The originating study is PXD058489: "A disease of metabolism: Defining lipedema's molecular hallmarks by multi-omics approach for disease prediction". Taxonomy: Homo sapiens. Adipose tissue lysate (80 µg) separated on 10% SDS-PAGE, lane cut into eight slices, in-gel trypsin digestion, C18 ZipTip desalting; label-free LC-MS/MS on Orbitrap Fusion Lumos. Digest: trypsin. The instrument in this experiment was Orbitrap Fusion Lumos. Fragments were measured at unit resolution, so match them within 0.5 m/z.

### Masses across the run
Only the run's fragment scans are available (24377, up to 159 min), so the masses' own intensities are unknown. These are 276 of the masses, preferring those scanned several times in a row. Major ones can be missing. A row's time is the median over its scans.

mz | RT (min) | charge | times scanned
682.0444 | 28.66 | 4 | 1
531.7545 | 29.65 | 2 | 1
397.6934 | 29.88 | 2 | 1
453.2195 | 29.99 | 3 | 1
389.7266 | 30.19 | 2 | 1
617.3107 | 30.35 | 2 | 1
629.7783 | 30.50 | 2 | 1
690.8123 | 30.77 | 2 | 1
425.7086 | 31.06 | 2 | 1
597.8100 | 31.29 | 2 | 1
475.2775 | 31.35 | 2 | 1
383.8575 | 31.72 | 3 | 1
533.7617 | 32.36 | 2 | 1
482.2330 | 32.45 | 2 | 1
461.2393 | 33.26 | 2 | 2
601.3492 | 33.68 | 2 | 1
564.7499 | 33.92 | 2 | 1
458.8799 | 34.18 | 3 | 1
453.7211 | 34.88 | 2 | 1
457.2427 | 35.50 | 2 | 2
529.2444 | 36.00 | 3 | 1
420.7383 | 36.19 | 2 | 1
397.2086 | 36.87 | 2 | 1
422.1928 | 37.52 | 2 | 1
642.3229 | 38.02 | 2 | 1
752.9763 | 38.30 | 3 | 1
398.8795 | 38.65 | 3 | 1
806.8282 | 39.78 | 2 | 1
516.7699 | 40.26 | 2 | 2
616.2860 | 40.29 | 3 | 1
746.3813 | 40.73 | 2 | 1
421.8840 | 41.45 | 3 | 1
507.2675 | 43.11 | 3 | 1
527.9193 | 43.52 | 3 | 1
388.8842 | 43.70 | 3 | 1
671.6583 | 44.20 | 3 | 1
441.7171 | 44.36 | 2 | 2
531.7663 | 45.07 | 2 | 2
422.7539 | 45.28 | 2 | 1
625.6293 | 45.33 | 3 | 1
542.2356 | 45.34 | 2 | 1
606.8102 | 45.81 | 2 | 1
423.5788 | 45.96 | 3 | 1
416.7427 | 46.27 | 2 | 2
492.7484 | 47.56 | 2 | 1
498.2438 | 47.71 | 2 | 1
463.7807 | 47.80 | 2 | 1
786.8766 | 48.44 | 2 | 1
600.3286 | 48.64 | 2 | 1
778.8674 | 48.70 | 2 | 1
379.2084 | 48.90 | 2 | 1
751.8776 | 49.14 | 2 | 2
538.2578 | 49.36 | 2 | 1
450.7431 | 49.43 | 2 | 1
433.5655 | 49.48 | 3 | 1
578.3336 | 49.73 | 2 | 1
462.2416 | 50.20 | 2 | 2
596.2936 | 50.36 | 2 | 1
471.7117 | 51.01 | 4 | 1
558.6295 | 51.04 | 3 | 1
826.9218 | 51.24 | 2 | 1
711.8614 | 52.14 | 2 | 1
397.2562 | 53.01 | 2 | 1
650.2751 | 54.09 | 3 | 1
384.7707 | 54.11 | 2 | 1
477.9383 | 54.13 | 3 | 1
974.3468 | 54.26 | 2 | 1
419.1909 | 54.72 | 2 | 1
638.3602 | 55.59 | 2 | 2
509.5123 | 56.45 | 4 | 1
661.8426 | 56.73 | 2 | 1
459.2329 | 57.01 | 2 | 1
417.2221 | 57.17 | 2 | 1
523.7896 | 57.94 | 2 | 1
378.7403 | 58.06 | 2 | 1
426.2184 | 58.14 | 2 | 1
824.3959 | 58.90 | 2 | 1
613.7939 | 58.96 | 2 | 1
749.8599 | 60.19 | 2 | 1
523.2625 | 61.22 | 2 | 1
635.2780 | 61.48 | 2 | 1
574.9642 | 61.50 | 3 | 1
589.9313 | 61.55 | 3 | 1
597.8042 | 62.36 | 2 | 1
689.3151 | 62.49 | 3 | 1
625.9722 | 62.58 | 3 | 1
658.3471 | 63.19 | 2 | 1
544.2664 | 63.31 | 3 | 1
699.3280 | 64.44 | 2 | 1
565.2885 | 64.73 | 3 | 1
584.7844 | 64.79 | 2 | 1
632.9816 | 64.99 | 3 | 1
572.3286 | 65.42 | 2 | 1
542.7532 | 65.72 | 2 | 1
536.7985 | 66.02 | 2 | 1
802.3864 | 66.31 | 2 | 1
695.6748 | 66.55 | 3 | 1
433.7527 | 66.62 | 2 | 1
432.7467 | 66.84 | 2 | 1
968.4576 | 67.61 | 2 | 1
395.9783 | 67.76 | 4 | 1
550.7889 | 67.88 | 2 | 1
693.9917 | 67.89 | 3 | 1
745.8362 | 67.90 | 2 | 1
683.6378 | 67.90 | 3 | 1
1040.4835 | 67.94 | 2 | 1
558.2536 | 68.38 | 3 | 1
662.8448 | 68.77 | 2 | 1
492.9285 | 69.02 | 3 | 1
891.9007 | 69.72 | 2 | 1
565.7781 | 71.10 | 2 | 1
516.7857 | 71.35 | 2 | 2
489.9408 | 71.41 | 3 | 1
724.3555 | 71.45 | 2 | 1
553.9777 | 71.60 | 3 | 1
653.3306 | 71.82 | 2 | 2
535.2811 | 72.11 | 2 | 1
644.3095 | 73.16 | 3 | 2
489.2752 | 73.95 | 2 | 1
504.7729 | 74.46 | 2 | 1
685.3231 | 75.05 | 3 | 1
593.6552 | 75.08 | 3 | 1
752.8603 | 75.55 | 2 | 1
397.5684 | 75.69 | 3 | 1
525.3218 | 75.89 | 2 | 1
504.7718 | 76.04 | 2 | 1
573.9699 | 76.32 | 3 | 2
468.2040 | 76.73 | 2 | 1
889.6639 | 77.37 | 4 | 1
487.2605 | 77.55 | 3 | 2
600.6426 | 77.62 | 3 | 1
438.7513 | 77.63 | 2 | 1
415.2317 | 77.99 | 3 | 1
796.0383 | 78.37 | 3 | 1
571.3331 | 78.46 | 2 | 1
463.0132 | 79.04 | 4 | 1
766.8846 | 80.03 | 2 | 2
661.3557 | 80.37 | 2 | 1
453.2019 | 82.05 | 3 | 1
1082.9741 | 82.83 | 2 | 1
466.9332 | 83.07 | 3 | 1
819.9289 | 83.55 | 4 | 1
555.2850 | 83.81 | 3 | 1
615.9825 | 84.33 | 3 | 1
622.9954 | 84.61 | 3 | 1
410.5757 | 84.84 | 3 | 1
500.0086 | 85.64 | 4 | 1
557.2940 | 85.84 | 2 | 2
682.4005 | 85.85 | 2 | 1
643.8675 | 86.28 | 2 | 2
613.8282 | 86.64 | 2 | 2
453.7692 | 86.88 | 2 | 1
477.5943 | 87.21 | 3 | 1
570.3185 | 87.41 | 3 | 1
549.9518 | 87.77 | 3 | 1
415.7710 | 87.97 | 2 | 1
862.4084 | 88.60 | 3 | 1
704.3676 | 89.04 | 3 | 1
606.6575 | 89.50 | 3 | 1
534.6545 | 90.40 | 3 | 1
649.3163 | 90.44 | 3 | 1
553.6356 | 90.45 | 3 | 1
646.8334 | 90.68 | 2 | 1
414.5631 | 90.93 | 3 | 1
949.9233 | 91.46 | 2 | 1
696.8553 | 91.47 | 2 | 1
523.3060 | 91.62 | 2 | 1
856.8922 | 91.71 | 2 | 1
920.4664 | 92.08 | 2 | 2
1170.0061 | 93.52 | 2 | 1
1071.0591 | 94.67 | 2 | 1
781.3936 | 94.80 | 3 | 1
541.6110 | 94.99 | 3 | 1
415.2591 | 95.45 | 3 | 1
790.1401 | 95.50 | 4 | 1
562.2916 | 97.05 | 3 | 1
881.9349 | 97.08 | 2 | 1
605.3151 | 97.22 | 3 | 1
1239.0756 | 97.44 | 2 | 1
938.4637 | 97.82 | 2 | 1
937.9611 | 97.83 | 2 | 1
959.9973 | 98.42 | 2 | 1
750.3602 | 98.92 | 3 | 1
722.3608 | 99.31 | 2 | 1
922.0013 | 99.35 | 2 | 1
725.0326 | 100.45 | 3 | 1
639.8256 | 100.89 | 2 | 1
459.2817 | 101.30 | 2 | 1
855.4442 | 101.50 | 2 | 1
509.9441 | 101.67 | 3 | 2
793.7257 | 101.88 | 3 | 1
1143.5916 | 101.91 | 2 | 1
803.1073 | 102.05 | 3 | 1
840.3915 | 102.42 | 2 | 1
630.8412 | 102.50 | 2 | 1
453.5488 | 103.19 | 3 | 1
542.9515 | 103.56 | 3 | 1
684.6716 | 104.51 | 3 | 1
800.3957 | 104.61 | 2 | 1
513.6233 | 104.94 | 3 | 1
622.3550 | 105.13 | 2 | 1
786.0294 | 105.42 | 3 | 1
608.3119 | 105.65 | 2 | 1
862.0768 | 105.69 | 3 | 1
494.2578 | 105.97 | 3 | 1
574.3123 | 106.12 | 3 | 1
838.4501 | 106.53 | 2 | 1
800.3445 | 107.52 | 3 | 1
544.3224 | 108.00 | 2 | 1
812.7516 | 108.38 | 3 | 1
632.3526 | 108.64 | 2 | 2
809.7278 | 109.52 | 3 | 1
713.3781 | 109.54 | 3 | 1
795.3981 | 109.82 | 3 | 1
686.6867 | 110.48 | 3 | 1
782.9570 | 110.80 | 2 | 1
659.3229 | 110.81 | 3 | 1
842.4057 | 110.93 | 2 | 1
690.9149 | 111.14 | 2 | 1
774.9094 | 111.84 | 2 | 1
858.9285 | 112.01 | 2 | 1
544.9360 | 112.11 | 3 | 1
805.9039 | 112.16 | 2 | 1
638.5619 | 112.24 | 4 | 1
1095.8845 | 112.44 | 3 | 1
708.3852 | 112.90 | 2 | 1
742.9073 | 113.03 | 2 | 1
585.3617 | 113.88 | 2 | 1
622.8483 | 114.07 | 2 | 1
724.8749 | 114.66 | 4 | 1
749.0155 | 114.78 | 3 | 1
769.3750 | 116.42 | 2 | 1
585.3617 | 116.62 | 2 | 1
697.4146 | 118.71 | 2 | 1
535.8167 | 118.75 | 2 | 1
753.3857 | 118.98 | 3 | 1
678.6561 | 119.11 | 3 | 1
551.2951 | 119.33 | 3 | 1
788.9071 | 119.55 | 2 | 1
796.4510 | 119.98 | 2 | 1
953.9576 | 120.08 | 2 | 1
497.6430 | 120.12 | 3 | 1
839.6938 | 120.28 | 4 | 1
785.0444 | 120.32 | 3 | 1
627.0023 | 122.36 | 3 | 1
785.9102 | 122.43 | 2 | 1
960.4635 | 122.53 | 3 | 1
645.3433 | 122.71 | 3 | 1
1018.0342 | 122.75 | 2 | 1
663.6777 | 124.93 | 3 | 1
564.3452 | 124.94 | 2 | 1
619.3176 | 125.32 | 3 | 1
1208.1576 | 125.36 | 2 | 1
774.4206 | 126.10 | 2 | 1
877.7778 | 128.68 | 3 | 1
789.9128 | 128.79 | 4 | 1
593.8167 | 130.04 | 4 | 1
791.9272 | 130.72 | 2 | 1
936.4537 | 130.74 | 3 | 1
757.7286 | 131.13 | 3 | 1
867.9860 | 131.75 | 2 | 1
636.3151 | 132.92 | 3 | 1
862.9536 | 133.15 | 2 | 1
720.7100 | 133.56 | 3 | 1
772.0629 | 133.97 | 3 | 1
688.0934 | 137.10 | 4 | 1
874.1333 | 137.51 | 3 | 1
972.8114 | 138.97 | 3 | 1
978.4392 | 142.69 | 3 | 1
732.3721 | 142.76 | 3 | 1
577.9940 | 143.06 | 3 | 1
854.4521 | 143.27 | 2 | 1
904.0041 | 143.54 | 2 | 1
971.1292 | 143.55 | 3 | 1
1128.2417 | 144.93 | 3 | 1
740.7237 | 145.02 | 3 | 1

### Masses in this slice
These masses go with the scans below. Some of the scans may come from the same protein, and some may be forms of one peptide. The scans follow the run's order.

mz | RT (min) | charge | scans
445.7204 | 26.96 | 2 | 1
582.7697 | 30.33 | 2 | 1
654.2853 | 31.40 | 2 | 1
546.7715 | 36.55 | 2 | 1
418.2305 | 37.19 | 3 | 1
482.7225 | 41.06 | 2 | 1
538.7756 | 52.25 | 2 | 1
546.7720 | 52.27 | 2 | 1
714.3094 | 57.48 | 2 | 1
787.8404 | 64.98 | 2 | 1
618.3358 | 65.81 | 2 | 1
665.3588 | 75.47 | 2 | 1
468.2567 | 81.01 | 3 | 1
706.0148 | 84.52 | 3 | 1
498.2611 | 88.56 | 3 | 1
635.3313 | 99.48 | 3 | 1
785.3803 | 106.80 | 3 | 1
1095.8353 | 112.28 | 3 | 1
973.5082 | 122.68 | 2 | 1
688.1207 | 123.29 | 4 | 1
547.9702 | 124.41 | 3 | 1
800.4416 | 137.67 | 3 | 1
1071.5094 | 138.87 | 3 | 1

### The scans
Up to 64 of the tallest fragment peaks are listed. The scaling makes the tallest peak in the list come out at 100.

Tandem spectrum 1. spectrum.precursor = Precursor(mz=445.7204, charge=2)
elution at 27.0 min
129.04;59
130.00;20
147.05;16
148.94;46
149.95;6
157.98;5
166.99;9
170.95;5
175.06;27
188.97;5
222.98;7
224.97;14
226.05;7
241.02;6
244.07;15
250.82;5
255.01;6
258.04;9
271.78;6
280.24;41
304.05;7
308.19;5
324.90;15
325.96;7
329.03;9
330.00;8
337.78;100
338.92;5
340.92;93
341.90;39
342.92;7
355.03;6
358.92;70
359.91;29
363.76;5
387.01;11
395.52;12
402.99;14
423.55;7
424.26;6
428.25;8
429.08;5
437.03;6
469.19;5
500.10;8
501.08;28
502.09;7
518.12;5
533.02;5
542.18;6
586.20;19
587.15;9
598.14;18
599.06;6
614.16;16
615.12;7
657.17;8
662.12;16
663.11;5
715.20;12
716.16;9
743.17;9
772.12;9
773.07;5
Explained peaks: none made
Proposed peptide: no confident match

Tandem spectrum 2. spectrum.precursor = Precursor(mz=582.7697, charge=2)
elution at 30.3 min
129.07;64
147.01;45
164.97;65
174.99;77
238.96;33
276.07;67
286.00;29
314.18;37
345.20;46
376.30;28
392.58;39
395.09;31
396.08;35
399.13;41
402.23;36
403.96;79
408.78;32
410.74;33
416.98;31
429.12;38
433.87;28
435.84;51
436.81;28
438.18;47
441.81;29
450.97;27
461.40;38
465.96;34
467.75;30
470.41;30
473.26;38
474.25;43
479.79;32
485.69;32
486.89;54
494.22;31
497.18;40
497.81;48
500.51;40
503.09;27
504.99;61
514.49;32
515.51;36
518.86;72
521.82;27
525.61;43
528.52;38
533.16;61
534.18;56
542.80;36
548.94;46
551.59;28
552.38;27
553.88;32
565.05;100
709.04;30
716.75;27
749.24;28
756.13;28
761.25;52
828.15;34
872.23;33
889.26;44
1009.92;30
Explained peaks: 174.99 y1 +R; 533.16 y4 +ETQ; 761.25 y6 +EV; 889.26 y7 +Q; 276.07 b2 +M(ox)Q; 286.00 y2-NH3; 376.30 a3; 403.96 b3 or y3
Proposed peptide: M(ox)QQEVETQR [99%]

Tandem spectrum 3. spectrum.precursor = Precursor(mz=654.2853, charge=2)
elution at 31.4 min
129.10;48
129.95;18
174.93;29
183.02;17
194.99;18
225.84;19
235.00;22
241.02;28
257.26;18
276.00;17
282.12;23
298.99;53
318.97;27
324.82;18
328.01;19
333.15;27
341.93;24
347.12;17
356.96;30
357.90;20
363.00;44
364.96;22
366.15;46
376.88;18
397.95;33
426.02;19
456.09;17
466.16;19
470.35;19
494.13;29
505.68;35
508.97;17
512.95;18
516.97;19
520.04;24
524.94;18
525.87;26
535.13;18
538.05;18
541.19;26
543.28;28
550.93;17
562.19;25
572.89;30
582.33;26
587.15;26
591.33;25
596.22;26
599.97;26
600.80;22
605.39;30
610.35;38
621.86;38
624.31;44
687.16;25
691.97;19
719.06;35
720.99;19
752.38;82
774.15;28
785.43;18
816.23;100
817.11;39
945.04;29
Explained peaks: 364.96 y3 +M(ox)AK; 494.13 y4 +E; 621.86 y5 +Q; 719.06 y6 +P; 816.23 y7 +P; 235.00 b2 +M(ox)S; 363.00 b3 +Q; 817.11 y7 isotope
Proposed peptide: M(ox)SQEPPQEM(ox)AK [99%]

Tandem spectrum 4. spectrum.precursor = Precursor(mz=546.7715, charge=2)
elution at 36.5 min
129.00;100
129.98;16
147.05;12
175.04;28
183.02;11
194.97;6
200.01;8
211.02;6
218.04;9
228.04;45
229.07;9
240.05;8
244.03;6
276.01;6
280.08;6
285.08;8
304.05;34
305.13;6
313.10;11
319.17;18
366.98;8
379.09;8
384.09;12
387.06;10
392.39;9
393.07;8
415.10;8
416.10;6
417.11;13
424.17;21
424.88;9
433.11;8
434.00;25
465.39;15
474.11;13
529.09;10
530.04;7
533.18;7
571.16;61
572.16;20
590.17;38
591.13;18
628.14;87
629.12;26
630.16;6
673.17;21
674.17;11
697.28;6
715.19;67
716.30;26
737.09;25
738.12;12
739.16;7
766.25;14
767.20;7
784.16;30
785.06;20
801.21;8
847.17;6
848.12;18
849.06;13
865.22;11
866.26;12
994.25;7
Explained peaks: 147.05 y1 +K; 218.04 y2 +A; 319.17 y3 +T; 434.00 y4 +D; 533.18 y5 +V; 590.17 y6 +G; 737.09 y7 +M(ox); 865.22 y8 +Q; 433.11 y8++; 129.00 b2 +GA; 228.04 b3 +V; 417.11 y4-NH3; 211.02 b3-NH3; 591.13 y6 isotope; 738.12 y7 isotope
Proposed peptide: GAVQM(ox)GVDTAK [99%]

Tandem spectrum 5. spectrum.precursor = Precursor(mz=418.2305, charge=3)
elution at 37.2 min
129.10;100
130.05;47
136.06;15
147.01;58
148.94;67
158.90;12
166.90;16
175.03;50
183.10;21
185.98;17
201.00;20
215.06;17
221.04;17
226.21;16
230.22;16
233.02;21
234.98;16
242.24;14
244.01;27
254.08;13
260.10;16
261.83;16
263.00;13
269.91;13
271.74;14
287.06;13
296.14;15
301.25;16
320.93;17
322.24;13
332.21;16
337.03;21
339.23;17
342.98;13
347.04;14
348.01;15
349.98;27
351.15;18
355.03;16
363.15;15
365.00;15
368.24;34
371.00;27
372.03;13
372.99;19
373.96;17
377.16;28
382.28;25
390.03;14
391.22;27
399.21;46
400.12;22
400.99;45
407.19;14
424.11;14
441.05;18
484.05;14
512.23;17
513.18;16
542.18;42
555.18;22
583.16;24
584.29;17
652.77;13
Explained peaks: 175.03 y1 +R; 441.05 y3 +EH; 583.16 y5 +AA; 555.18 b5; 185.98 b3++ or b5+++; 371.00 b3 or b7++; 424.11 b4-H2O or y3-NH3
Proposed peptide: KNKAIDAAEHR [55%] / RLELAQTHER [10%]
The evidence is split between these peptides.

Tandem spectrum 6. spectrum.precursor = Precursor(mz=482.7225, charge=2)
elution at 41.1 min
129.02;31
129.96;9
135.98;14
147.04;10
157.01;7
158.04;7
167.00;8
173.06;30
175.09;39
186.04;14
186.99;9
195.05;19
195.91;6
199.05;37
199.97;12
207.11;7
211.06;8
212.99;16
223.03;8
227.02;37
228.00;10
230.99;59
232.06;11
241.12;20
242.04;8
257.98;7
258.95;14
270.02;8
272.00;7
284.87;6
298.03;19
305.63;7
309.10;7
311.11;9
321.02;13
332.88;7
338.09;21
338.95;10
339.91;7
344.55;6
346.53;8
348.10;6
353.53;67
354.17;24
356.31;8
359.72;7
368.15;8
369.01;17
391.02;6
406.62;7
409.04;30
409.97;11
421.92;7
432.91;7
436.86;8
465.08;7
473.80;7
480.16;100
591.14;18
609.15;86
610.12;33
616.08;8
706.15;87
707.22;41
Explained peaks: 175.09 y1 +R; 338.09 y2 +Y; 409.04 y3 +A; 480.16 y4 +A; 609.15 y5 +E; 706.15 y6 +P; 353.53 y6++; 258.95 b2 +EE; 157.01 y1-H2O; 158.04 y1-NH3; 321.02 y2-NH3; 391.02 y3-H2O; 591.14 y5-H2O; 230.99 a2; 135.98 imm Y; 409.97 y3 isotope; 610.12 y5 isotope; 707.22 y6 isotope
Proposed peptide: EEPEAAYR [99%]

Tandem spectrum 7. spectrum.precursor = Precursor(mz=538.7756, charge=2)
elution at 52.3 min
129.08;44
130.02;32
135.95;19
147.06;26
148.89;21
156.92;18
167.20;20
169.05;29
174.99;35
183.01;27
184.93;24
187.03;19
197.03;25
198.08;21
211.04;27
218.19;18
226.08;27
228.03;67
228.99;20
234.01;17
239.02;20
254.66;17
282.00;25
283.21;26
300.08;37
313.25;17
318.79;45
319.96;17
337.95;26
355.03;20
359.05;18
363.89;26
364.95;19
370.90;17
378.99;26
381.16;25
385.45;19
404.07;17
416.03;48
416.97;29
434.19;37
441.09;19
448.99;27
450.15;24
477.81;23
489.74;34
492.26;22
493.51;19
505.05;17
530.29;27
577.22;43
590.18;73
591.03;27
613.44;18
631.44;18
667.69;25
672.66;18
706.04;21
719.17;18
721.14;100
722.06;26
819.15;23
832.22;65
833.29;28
Compared with scan 4, the neutral mass is about 15.99 Da lighter. Recurring here: scan 4's b3, y1, y2, y4 and y6. Shifted by that mass: scan 4's y7 to 721.14.
Explained peaks: 147.06 y1 +K; 218.19 y2 +A; 434.19 y4 +DT; 590.18 y6 +GV; 721.14 y7 +M; 228.03 b3 +GAV; 337.95 b4-H2O; 129.08 b2 or y1-H2O; 591.03 y6 isotope; 722.06 y7 isotope
Proposed peptide: GAVQMGVDTAK [99%]

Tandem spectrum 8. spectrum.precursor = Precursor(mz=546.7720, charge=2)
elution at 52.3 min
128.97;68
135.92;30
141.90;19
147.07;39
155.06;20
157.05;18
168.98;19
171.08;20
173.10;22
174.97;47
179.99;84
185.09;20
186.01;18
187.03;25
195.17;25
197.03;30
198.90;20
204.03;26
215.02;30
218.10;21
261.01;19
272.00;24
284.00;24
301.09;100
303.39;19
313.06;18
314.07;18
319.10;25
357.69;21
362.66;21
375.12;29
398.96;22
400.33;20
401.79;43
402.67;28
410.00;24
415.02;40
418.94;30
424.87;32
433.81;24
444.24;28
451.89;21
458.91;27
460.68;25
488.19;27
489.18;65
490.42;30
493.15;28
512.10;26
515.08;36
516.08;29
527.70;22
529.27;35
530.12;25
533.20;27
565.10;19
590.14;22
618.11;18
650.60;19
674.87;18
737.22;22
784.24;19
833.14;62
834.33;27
The same precursor as scan 4, but 16 min later. Recurring here: scan 4's b2, y1, y2, y3, y5, y6 and y7.
Explained peaks: 147.07 y1 +K; 218.10 y2 +A; 319.10 y3 +T; 533.20 y5 +VD; 590.14 y6 +G; 737.22 y7 +M(ox); 128.97 b2 +GA
Proposed peptide: GAVQM(ox)GVDTAK [99%]

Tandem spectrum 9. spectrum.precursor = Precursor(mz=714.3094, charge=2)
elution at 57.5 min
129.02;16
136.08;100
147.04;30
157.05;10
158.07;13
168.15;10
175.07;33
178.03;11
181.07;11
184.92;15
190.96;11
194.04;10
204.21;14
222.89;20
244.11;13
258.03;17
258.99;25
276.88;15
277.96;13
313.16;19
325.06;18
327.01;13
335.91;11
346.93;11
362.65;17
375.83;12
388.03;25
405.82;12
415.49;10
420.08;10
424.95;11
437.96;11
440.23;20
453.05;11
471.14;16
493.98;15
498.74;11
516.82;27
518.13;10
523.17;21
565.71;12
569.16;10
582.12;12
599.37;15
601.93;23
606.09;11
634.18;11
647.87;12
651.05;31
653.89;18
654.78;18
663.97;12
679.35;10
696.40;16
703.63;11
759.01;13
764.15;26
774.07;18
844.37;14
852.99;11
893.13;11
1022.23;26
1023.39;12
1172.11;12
Explained peaks: 175.07 y1 +R; 523.17 y4 +AYN; 651.05 y5 +Q; 764.15 y6 +L; 893.13 y7 +E; 1022.23 y8 +E; 258.99 b2 +EE; 405.82 b3 +M(ox); 663.97 b5 +EE; 157.05 y1-H2O; 634.18 y5-NH3; 388.03 b3-H2O; 136.08 imm Y; 1023.39 y8 isotope
Proposed peptide: EEM(ox)EELQAYNR [99%]

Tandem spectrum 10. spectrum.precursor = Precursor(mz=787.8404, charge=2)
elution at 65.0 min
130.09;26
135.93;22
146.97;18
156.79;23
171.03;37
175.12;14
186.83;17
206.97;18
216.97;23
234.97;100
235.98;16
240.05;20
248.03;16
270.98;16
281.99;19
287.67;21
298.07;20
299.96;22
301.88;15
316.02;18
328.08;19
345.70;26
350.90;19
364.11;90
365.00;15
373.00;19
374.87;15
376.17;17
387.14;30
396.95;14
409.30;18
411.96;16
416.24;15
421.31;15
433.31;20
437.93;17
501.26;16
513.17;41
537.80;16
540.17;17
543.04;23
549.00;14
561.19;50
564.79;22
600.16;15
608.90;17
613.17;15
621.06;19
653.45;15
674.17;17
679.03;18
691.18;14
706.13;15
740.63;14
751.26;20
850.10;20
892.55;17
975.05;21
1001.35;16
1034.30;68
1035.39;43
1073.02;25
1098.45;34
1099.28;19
Explained peaks: 146.97 y1 +K; 751.26 y7; 376.17 y7++; 1001.35 y9 +SY; 501.26 y9++; 1098.45 y10 +P; 234.97 b2 +M(ox)S; 364.11 b3 +E; 216.97 b2-H2O; 206.97 a2; 135.93 imm Y; 365.00 b3 isotope; 1099.28 y10 isotope
Proposed peptide: M(ox)SELPSYGEM(ox)AAEK [99%]

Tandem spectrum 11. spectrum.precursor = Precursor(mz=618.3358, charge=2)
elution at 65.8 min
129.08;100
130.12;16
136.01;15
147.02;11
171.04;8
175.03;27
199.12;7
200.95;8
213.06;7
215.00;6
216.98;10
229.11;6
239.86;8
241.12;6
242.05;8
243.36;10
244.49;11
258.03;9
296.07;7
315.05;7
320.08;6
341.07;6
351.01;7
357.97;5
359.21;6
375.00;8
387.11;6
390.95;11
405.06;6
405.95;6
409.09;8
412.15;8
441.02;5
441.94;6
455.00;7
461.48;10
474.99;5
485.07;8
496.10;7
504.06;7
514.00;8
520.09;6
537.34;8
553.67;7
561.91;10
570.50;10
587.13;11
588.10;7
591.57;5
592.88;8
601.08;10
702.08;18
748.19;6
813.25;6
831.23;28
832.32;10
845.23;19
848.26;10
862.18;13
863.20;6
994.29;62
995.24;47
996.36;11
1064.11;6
Explained peaks: 147.02 y1 +K; 831.23 y7; 553.67 y10++ +AGF; 200.95 b2 +EA; 258.03 b3 +G; 405.06 b4 +F; 520.09 b5 +D; 862.18 b8 +LTQ; 129.08 y1-H2O; 813.25 y7-H2O; 239.86 b3-H2O; 387.11 b4-H2O; 845.23 b8-NH3; 832.32 y7 isotope; 863.20 b8 isotope
Proposed peptide: EAGFDLTQVKK [98%]

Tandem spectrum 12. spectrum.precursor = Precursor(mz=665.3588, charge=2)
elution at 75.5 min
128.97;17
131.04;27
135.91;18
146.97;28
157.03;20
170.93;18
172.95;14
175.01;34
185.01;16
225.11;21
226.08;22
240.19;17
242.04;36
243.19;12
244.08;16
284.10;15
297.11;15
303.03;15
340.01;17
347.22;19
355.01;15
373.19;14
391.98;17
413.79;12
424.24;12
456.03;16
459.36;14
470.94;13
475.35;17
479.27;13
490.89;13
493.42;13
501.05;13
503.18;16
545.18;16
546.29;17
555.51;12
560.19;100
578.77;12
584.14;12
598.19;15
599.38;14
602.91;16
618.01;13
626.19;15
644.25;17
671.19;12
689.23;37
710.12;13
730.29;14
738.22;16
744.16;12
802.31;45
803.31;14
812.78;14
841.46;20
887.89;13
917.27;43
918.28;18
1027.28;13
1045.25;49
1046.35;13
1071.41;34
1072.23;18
Explained peaks: 175.01 y1 +R; 303.03 y2 +Q; 503.18 y4 +LS; 560.19 y5 +G; 689.23 y6 +E; 802.31 y7 +L; 917.27 y8 +D; 459.36 y8++; 242.04 b2 +LQ; 157.03 y1-H2O; 671.19 y6-H2O; 1071.41 y9-NH3; 225.11 b2-NH3; 803.31 y7 isotope; 918.28 y8 isotope; 1072.23 y9-NH3 isotope
Proposed peptide: LQK(carb)DLEGLSQR [90%]

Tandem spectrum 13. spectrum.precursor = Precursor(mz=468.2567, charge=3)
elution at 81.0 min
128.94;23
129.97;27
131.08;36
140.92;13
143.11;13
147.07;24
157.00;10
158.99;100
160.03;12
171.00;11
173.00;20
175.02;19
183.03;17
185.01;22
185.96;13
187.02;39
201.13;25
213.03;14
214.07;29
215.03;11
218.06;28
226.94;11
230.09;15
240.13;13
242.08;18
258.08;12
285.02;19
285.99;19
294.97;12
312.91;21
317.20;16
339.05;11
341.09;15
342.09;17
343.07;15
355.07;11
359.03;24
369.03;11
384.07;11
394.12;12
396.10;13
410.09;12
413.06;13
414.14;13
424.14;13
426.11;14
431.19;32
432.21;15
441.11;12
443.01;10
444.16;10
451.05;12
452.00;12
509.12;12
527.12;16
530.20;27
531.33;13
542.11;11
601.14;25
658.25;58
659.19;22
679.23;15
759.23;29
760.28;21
Explained peaks: 147.07 y1 +K; 218.06 y2 +A; 317.20 y3 +V; 431.19 y4 +N; 530.20 y5 +V; 658.25 y7 +GA; 759.23 y8 +T; 187.02 b2 +DA; 285.99 b3 +V; 128.94 y1-H2O; 129.97 y1-NH3; 414.14 y4-NH3; 355.07 b4-H2O; 158.99 a2; 531.33 y5 isotope; 659.19 y7 isotope
Proposed peptide: DAVSTGLTGAVNVAK [50%] / DAVTTGVTGAVNVAK [40%]
The evidence is split between these peptides.

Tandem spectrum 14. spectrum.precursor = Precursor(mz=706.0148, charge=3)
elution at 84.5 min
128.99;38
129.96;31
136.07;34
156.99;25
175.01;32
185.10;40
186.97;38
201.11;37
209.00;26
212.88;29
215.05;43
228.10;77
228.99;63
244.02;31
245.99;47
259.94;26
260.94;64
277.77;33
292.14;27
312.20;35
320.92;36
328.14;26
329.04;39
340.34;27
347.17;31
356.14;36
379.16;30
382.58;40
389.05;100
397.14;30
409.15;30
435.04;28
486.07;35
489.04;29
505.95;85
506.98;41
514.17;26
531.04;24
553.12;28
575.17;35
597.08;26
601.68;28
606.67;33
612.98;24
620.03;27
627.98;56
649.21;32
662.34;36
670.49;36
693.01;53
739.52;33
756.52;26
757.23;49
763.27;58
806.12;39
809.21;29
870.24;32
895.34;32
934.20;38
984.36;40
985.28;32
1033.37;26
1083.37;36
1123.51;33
Explained peaks: 320.92 y3 +SSK; 435.04 y4 +N; 693.01 y6 +EE; 806.12 y7 +I; 934.20 y8 +Q; 1033.37 y9 +V; 809.21 y14++; 209.00 b2 +AH; 356.14 b3 +F; 627.98 b6 +SGQ; 757.23 b7 +E; 379.16 b7++; 870.24 b8 +L; 984.36 b9 +N; 1083.37 b10 +V; 328.14 a3
Proposed peptide: AHFSGQELNVVQIEENSSK [99%]

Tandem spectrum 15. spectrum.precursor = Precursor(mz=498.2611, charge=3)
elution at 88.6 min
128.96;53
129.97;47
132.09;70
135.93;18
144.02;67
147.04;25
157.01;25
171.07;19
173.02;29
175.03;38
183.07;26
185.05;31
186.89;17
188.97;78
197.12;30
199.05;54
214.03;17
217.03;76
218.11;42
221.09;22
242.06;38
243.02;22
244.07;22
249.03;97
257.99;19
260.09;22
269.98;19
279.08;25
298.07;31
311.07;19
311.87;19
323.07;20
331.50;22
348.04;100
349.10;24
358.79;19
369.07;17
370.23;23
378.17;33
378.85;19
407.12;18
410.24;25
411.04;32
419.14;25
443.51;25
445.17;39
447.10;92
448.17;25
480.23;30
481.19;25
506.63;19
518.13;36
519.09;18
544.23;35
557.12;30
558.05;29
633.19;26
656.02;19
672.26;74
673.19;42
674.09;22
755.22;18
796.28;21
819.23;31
Explained peaks: 147.04 y1 +K; 445.17 y4 +NLA; 544.23 y5 +V; 672.26 y7 +GA; 819.23 y8 +M(ox); 410.24 y8++; 217.03 b2 +DT; 518.13 b5 +VTT; 411.04 b8++ +GVM(ox); 128.96 y1-H2O; 298.07 b3-H2O; 557.12 b6-H2O; 188.97 a2; 673.19 y7 isotope
Proposed peptide: DTVTTGVM(ox)GAVNLAK [99%]

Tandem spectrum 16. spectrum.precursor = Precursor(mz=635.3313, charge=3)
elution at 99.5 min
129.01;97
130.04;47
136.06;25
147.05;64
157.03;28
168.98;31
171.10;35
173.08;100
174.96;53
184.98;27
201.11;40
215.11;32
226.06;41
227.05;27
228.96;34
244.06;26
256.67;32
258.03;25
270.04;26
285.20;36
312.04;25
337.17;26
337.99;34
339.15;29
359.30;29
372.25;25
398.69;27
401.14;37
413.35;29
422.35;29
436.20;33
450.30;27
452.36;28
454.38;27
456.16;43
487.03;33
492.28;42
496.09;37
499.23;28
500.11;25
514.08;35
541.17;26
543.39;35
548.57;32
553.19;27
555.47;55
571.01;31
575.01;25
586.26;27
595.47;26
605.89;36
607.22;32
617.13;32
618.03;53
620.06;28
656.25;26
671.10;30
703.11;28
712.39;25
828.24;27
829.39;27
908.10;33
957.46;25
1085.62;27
Explained peaks: 174.96 y1 +R; 401.14 y3 +LL; 514.08 y4 +L; 828.24 y7 +NEA; 957.46 y8 +E; 1085.62 y9 +K; 543.39 y9++; 595.47 b10++; 157.03 y1-H2O; 270.04 y2-H2O; 703.11 b6-NH3; 173.08 a2; 201.11 b2 or y3++
Proposed peptide: SLM(ox)EQDVKENEALLLR [75%]

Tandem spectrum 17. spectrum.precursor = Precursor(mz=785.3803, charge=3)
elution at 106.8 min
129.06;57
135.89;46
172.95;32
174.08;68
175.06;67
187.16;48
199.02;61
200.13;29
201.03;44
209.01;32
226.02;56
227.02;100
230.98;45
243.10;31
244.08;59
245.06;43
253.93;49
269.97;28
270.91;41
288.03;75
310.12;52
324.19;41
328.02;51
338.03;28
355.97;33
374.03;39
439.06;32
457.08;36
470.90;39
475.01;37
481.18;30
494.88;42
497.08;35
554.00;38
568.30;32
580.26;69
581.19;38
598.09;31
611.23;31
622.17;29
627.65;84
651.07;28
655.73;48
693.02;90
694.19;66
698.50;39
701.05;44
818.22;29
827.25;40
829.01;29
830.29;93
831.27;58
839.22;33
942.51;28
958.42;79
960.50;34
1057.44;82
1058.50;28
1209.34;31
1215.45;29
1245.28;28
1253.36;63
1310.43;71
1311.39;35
Explained peaks: 288.03 y2 +LR; 580.26 y4 +YE; 693.02 y5 +I; 830.29 y6 +H; 958.42 y7 +Q; 1057.44 y8 +V; 627.65 y10++ +PV; 1310.43 y11 +G; 655.73 y11++; 827.25 y14++ +EDV; 942.51 y16++ +TE; 244.08 b2 +EN; 829.01 b7; 698.50 b13++; 269.97 y2-H2O; 818.22 y14-H2O++; 135.89 imm Y; 831.27 y6 isotope; 1058.50 y8 isotope; 1311.39 y11 isotope
Proposed peptide: ENPETEEDVGPVVQHIYELR isolated at M+1 [70%] / EN(deam)PETEEDVGPVVQHIYELR [15%]
The extra dalton could be deamidation or an isotope peak.

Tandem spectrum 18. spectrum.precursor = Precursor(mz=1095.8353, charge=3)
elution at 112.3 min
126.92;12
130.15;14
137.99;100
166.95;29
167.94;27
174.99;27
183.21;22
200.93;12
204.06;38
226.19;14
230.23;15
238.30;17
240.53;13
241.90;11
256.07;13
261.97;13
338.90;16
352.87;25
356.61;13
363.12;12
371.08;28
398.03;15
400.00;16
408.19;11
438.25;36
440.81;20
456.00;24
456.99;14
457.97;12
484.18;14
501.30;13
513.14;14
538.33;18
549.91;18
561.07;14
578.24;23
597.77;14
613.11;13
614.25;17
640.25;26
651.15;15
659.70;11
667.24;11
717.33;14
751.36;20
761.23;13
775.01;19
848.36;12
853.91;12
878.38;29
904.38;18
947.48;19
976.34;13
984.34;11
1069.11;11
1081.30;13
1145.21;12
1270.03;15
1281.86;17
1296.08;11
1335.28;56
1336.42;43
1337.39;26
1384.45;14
Explained peaks: 174.99 y1 +R; 261.97 y2 +S; 538.33 y4 +YL; 651.15 y5 +L; 878.38 y7 +QV; 1335.28 y12; 613.11 b6-H2O; 976.34 y8-NH3 or b20++; 1336.42 y12 isotope
Proposed peptide: EEEADGSQSSSSSSVPGESLPSASDQVLYLSR [60%]

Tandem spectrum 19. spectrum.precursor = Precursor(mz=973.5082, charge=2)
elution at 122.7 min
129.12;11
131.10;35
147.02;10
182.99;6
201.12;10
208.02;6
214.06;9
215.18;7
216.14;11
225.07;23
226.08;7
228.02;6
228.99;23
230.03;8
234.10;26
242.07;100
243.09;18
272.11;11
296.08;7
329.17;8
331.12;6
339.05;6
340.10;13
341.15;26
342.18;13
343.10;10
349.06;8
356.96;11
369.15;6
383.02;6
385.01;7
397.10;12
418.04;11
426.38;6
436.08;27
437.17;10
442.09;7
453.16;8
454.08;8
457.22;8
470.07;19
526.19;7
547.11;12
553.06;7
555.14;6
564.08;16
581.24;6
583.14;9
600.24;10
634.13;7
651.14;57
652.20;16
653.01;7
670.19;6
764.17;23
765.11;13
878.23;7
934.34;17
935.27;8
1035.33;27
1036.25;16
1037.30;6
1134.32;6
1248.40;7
Explained peaks: 147.02 y1 +K; 234.10 y2 +S; 349.06 y3 +D; 436.08 y4 +S; 564.08 y5 +Q; 651.14 y6 +S; 764.17 y7 +L; 934.34 y9 +GL; 1035.33 y10 +T; 1134.32 y11 +V; 1248.40 y12 +N; 242.07 b2 +LQ; 341.15 b3 +V; 470.07 b4 +E; 583.14 b5 +L; 331.12 y3-H2O; 418.04 y4-H2O; 547.11 y5-NH3; 634.13 y6-NH3; 225.07 b2-NH3; 453.16 b4-NH3; 214.06 a2; 442.09 a4; 555.14 a5; 670.19 a6; 437.17 y4 isotope; 652.20 y6 isotope; 765.11 y7 isotope; 935.27 y9 isotope; 1036.25 y10 isotope
Proposed peptide: LQVELDNVTGLLSQSDSK [99%]

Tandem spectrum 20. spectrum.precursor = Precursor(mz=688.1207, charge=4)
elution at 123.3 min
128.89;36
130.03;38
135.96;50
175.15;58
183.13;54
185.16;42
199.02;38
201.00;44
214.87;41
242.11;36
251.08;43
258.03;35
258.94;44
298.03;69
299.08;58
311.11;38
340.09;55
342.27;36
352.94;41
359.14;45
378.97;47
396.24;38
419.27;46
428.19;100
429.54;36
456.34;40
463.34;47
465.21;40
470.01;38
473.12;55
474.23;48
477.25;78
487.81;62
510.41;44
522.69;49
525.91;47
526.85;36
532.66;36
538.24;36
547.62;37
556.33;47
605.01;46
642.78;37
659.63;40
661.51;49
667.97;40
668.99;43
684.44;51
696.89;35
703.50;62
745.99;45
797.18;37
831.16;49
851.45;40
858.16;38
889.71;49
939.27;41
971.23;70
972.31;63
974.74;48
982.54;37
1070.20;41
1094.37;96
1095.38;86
Explained peaks: 175.15 y1 +R; 428.19 y4 +PVG; 556.33 y5 +Q; 684.44 y6 +Q; 1094.37 y10; 696.89 y13++ +QGL; 889.71 y17++; 242.11 b2 +QL; 378.97 b3 +H; 858.16 b8; 971.23 b9 +L; 797.18 y7 or y15++; 135.96 imm Y
Proposed peptide: QLHTAYSGLVSSLQGLPAELQQPVGR [99%]

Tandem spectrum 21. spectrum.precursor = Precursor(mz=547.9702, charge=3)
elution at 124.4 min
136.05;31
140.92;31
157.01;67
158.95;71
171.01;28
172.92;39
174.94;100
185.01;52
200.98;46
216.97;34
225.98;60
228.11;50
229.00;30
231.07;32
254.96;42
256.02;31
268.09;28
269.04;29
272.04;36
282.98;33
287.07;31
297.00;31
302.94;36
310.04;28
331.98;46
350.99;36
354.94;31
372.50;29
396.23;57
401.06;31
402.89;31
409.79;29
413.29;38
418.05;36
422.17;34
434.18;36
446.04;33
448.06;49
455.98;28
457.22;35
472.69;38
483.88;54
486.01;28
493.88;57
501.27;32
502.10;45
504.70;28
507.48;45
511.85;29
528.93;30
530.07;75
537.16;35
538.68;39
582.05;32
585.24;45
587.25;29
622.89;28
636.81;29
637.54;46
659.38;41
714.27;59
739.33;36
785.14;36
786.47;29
Explained peaks: 174.94 y1 +R; 272.04 y2 +P; 585.24 y5 +EAL; 714.27 y6 +E; 185.01 b2 +LA; 786.47 b7; 157.01 a2 or y1-H2O
Proposed peptide: LAFLNVQAAEEALPR [90%]

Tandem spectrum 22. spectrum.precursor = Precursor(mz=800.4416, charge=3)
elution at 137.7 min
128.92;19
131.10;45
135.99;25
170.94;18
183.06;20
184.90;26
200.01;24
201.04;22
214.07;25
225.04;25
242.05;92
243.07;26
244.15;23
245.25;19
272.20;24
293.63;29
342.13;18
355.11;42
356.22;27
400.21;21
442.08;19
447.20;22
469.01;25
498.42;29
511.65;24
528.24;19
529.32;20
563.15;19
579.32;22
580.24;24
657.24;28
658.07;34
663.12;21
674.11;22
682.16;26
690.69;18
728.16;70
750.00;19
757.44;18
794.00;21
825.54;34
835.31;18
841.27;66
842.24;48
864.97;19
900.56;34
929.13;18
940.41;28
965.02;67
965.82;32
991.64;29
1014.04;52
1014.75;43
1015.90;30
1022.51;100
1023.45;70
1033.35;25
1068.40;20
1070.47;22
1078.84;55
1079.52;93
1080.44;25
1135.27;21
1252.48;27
Explained peaks: none made
Proposed peptide: none found

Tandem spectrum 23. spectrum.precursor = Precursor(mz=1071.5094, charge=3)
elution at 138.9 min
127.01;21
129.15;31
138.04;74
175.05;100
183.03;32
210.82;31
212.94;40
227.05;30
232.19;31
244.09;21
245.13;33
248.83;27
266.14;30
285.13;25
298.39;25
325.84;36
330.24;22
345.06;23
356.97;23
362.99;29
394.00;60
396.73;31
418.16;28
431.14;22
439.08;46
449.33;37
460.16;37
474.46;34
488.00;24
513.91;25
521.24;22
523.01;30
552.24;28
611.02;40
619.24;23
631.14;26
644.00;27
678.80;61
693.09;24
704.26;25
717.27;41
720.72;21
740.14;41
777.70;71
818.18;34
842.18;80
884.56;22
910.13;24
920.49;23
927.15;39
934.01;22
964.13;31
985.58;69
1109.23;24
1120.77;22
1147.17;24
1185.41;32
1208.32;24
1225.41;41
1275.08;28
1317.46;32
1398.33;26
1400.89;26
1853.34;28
Explained peaks: none made
Proposed peptide: none found

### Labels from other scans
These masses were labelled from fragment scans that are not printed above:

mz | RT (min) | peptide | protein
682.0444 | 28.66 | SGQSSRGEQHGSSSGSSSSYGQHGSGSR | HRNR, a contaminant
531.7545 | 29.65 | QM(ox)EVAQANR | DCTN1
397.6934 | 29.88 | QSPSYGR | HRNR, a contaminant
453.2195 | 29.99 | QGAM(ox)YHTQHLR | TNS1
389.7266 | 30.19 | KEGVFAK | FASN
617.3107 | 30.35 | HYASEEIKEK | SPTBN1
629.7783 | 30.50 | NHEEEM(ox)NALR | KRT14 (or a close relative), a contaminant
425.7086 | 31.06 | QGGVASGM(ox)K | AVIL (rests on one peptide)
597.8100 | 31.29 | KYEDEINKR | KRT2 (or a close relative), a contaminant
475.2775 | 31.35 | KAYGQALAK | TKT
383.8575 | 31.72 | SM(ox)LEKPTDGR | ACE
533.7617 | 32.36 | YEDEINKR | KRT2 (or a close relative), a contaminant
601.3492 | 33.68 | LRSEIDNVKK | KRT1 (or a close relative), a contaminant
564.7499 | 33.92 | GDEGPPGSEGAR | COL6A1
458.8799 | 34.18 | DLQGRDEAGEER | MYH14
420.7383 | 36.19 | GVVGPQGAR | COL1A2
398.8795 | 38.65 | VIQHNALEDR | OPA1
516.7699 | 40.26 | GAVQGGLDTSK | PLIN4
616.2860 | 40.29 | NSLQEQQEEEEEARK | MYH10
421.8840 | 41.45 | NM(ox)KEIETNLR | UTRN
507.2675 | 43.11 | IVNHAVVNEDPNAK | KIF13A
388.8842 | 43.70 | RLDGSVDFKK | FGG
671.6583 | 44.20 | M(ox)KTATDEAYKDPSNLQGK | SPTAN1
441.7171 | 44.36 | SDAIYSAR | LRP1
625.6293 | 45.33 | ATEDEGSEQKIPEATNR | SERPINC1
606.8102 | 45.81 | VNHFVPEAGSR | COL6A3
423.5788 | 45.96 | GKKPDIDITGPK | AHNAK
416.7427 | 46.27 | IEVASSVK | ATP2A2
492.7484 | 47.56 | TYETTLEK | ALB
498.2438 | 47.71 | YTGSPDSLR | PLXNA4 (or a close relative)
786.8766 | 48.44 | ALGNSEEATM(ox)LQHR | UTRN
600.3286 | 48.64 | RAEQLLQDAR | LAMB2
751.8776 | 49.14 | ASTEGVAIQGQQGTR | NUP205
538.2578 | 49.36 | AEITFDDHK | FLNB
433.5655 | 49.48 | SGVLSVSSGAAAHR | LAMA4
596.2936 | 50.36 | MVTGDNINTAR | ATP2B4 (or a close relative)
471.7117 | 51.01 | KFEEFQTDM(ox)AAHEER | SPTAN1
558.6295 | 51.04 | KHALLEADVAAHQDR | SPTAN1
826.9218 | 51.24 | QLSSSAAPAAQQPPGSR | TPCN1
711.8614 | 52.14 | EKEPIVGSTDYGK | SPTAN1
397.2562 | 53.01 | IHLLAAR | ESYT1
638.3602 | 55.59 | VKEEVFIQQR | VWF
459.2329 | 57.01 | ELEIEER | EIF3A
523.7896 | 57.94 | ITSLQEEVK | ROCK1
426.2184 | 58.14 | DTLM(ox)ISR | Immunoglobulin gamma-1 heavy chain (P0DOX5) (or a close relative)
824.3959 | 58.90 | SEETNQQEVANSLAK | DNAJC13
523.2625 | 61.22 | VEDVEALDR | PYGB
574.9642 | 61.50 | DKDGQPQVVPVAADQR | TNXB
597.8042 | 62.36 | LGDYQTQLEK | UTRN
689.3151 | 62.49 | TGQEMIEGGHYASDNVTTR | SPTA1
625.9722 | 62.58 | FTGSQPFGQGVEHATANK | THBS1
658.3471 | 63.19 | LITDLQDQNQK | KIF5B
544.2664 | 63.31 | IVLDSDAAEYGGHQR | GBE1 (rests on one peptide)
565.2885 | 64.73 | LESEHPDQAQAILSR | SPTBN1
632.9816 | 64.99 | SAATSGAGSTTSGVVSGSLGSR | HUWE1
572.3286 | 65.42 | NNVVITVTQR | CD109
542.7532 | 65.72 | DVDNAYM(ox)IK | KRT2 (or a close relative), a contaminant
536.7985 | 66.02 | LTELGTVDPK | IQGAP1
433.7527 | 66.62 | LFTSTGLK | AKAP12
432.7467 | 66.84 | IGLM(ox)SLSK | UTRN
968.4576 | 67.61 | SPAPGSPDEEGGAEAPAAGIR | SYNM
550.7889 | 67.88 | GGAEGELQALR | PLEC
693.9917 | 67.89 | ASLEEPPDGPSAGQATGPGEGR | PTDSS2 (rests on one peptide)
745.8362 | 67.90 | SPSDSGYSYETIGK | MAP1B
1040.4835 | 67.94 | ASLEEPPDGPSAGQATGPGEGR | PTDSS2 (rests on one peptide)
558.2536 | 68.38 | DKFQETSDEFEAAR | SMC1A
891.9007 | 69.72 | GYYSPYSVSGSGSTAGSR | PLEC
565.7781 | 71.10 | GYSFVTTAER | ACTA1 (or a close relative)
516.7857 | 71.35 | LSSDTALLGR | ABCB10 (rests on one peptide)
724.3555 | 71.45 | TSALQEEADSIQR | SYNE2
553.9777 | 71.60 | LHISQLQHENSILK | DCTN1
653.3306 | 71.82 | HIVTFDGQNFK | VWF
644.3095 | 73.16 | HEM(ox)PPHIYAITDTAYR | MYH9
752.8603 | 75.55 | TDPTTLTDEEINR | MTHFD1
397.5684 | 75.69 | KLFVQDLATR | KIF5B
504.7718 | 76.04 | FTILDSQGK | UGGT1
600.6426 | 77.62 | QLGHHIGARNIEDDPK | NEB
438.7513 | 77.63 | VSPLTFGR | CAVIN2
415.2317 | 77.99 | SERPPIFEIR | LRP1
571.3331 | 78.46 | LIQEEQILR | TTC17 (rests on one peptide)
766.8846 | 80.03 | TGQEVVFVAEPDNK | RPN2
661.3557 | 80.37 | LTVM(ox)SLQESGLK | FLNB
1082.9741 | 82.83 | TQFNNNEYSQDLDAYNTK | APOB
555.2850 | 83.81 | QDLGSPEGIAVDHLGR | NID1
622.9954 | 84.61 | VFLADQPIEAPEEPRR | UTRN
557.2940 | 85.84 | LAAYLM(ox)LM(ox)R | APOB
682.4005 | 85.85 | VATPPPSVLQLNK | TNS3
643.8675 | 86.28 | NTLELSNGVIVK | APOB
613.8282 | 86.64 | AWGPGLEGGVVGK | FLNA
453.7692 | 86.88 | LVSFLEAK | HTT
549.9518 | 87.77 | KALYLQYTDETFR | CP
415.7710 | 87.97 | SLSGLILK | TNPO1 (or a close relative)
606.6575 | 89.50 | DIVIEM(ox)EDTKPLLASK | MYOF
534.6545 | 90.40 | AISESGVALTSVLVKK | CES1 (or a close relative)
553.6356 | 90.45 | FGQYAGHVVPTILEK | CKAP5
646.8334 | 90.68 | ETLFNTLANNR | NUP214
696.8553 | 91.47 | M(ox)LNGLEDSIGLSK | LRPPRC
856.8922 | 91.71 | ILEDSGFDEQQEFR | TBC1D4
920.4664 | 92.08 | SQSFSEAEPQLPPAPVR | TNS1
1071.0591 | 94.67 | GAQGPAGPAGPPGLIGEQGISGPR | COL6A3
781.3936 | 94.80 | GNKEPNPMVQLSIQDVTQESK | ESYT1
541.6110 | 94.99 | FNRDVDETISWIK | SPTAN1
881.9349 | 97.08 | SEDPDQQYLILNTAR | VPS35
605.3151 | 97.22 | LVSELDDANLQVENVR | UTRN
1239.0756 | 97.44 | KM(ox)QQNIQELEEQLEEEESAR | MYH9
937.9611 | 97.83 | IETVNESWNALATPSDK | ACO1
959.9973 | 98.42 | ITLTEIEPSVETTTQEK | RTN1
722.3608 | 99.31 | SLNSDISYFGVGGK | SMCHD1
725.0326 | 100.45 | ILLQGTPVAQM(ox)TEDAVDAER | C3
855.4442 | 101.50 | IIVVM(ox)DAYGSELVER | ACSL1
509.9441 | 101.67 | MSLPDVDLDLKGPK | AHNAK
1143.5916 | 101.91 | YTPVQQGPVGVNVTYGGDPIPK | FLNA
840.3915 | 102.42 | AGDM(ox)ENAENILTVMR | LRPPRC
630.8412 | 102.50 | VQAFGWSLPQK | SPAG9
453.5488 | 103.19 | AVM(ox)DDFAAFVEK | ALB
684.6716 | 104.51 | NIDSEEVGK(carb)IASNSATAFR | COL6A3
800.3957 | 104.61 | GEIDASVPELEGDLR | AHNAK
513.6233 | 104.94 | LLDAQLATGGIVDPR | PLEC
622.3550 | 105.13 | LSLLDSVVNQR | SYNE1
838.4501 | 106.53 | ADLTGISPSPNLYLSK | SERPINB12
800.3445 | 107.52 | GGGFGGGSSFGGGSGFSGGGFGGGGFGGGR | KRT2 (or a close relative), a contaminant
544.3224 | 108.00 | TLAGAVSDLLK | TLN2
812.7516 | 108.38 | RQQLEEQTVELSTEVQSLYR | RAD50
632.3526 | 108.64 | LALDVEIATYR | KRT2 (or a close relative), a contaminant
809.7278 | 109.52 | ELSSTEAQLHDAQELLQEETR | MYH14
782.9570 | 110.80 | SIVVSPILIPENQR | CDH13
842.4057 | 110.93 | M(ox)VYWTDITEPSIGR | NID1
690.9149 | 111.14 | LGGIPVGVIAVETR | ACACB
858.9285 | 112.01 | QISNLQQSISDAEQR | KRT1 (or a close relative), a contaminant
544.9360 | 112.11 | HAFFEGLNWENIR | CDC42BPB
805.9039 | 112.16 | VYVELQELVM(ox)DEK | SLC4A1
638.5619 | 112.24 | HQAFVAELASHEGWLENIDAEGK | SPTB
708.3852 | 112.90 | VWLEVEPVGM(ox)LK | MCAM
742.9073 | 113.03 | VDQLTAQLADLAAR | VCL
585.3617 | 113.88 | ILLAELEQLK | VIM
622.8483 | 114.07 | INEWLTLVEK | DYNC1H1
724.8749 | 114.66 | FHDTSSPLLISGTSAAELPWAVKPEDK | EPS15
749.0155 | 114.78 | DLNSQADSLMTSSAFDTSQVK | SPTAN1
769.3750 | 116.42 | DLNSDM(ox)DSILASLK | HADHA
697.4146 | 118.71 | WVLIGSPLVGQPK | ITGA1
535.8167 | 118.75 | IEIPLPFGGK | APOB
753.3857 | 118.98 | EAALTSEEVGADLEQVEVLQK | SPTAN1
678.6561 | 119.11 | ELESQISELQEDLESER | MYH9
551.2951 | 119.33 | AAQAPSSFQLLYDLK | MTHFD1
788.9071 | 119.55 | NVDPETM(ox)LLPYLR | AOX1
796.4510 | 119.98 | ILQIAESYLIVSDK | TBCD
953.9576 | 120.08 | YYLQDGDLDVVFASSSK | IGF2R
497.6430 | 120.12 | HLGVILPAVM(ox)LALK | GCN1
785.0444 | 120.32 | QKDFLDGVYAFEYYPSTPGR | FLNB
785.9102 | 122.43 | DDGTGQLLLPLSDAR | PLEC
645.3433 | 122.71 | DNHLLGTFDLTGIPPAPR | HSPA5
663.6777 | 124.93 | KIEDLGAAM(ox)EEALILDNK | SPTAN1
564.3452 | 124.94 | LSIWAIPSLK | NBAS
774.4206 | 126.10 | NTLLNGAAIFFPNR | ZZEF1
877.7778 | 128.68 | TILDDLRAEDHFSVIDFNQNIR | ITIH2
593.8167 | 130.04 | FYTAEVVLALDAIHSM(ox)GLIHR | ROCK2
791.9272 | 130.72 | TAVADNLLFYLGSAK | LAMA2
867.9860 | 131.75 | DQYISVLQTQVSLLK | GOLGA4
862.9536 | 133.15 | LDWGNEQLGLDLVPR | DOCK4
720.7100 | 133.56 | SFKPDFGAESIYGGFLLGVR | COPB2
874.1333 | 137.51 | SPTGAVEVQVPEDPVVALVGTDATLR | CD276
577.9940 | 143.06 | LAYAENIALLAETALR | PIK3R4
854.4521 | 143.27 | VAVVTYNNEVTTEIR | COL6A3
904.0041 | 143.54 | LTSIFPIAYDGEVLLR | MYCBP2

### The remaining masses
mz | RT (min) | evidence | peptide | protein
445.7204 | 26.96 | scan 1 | unlabelled | -
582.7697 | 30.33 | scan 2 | M(ox)QQEVETQR | KIF16B
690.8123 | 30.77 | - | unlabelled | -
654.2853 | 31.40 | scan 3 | M(ox)SQEPPQEM(ox)AK | PDGFRB
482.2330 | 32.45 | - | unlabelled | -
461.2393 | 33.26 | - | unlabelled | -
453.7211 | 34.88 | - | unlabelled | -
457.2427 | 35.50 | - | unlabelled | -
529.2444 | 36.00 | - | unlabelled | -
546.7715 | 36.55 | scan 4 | GAVQM(ox)GVDTAK | PLIN4
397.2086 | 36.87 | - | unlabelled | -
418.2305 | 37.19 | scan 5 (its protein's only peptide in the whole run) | KNKAIDAAEHR (uncertain) | ZMYM5, if the peptide is right (rests on one peptide)
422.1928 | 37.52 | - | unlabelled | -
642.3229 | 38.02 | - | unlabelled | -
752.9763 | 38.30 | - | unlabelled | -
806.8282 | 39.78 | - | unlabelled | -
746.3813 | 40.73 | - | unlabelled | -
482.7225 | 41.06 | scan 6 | EEPEAAYR | CSPG4
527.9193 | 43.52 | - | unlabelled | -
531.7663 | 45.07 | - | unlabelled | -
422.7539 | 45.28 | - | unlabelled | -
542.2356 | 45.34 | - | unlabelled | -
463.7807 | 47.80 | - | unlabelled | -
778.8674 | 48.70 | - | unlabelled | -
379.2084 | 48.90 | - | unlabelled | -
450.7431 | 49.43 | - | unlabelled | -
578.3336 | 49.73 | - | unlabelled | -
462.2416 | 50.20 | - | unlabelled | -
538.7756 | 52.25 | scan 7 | GAVQMGVDTAK | PLIN4
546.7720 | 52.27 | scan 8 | GAVQM(ox)GVDTAK | PLIN4
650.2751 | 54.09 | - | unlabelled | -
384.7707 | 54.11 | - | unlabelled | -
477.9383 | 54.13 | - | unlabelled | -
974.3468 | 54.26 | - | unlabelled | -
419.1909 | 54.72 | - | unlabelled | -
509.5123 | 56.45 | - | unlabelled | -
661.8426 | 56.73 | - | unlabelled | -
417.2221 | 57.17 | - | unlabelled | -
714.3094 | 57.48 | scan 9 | EEM(ox)EELQAYNR | ADCY5 (or a close relative)
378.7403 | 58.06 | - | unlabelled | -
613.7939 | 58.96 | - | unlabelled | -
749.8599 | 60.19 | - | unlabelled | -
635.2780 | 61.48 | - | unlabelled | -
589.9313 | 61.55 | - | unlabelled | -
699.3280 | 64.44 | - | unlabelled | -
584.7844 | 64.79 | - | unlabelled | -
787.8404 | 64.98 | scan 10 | M(ox)SELPSYGEM(ox)AAEK | EHBP1
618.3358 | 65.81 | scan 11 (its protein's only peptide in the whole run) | EAGFDLTQVKK | NME8 (rests on one peptide)
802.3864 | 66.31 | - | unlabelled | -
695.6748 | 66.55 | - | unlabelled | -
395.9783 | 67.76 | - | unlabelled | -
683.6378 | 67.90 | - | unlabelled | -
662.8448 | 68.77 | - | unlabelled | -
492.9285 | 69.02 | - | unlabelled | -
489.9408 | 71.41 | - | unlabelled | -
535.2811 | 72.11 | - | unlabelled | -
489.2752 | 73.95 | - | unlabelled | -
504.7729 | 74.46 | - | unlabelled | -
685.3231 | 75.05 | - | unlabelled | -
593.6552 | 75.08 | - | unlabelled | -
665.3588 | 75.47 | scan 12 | LQK(carb)DLEGLSQR | MYH9
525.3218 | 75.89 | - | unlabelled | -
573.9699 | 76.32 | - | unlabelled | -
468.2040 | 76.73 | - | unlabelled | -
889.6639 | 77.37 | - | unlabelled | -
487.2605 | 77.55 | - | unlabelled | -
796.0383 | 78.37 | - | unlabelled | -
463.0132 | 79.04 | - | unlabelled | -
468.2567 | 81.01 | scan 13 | DAVSTGLTGAVNVAK (only a guess) | PLIN4, if the peptide is right
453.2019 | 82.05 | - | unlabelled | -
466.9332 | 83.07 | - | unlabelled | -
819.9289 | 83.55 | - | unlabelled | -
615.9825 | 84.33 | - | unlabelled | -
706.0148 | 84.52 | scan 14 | AHFSGQELNVVQIEENSSK | EHBP1
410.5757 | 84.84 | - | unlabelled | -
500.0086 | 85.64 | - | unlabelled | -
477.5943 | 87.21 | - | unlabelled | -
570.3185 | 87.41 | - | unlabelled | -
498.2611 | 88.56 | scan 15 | DTVTTGVM(ox)GAVNLAK | PLIN4
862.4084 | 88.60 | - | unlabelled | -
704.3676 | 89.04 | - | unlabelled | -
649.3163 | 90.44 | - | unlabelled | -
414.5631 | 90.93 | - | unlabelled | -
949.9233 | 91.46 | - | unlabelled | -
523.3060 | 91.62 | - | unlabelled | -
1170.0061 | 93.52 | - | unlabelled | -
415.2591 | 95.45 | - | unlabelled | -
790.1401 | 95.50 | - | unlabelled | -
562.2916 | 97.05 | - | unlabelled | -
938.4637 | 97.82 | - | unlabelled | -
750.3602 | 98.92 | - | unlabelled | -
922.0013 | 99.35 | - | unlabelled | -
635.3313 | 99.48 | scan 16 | SLM(ox)EQDVKENEALLLR (uncertain) | FERMT2, if the peptide is right
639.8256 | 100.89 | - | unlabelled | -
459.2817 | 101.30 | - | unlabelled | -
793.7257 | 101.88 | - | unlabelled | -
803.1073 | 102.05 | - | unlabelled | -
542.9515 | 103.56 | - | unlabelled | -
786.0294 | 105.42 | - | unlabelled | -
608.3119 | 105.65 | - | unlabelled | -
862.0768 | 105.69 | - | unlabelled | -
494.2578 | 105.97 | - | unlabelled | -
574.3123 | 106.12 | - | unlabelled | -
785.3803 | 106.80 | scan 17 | ENPETEEDVGPVVQHIYELR isolated at M+1 (uncertain) | ITGAV
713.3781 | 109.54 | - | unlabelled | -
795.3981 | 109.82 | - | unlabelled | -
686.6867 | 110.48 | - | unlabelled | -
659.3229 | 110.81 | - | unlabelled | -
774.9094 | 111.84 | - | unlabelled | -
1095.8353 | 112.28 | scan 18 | EEEADGSQSSSSSSVPGESLPSASDQVLYLSR (uncertain) | CLMN, if the peptide is right
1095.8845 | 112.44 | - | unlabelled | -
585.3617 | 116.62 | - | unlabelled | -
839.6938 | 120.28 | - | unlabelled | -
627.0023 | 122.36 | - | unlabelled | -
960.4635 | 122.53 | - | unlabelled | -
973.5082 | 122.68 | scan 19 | LQVELDNVTGLLSQSDSK | MYH9
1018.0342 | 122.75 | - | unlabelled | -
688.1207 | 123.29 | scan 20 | QLHTAYSGLVSSLQGLPAELQQPVGR | PLIN4
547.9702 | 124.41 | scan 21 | LAFLNVQAAEEALPR | -
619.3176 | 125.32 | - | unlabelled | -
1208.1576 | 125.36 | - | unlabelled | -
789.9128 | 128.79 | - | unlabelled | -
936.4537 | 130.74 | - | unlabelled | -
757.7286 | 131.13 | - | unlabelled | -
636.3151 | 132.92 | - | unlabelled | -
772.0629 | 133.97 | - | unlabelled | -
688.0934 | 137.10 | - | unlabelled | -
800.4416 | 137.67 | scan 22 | unlabelled | -
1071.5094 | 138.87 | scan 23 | unlabelled | -
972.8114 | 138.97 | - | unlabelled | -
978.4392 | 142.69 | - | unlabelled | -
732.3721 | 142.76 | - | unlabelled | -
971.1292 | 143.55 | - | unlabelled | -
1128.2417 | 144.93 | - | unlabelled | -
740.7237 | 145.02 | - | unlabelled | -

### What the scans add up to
- Scans 4, 7, 8, 15 and 20: 3 peptides of Perilipin-4 (PLIN4, Q96Q06). These scans cover residues 203-217, 812-822 and 1279-1304 of its 1371 residues. Scan 13 may belong here too.
- Scans 10 and 14: 2 peptides of EH domain-binding protein 1 (EHBP1, Q8NDI1). These scans cover residues 545-563 and 882-895 of its 1231 residues.
- Scans 12 and 19: 2 peptides of Myosin-9 (MYH9, P35579). These scans cover residues 1278-1295 and 1390-1400 of its 1960 residues.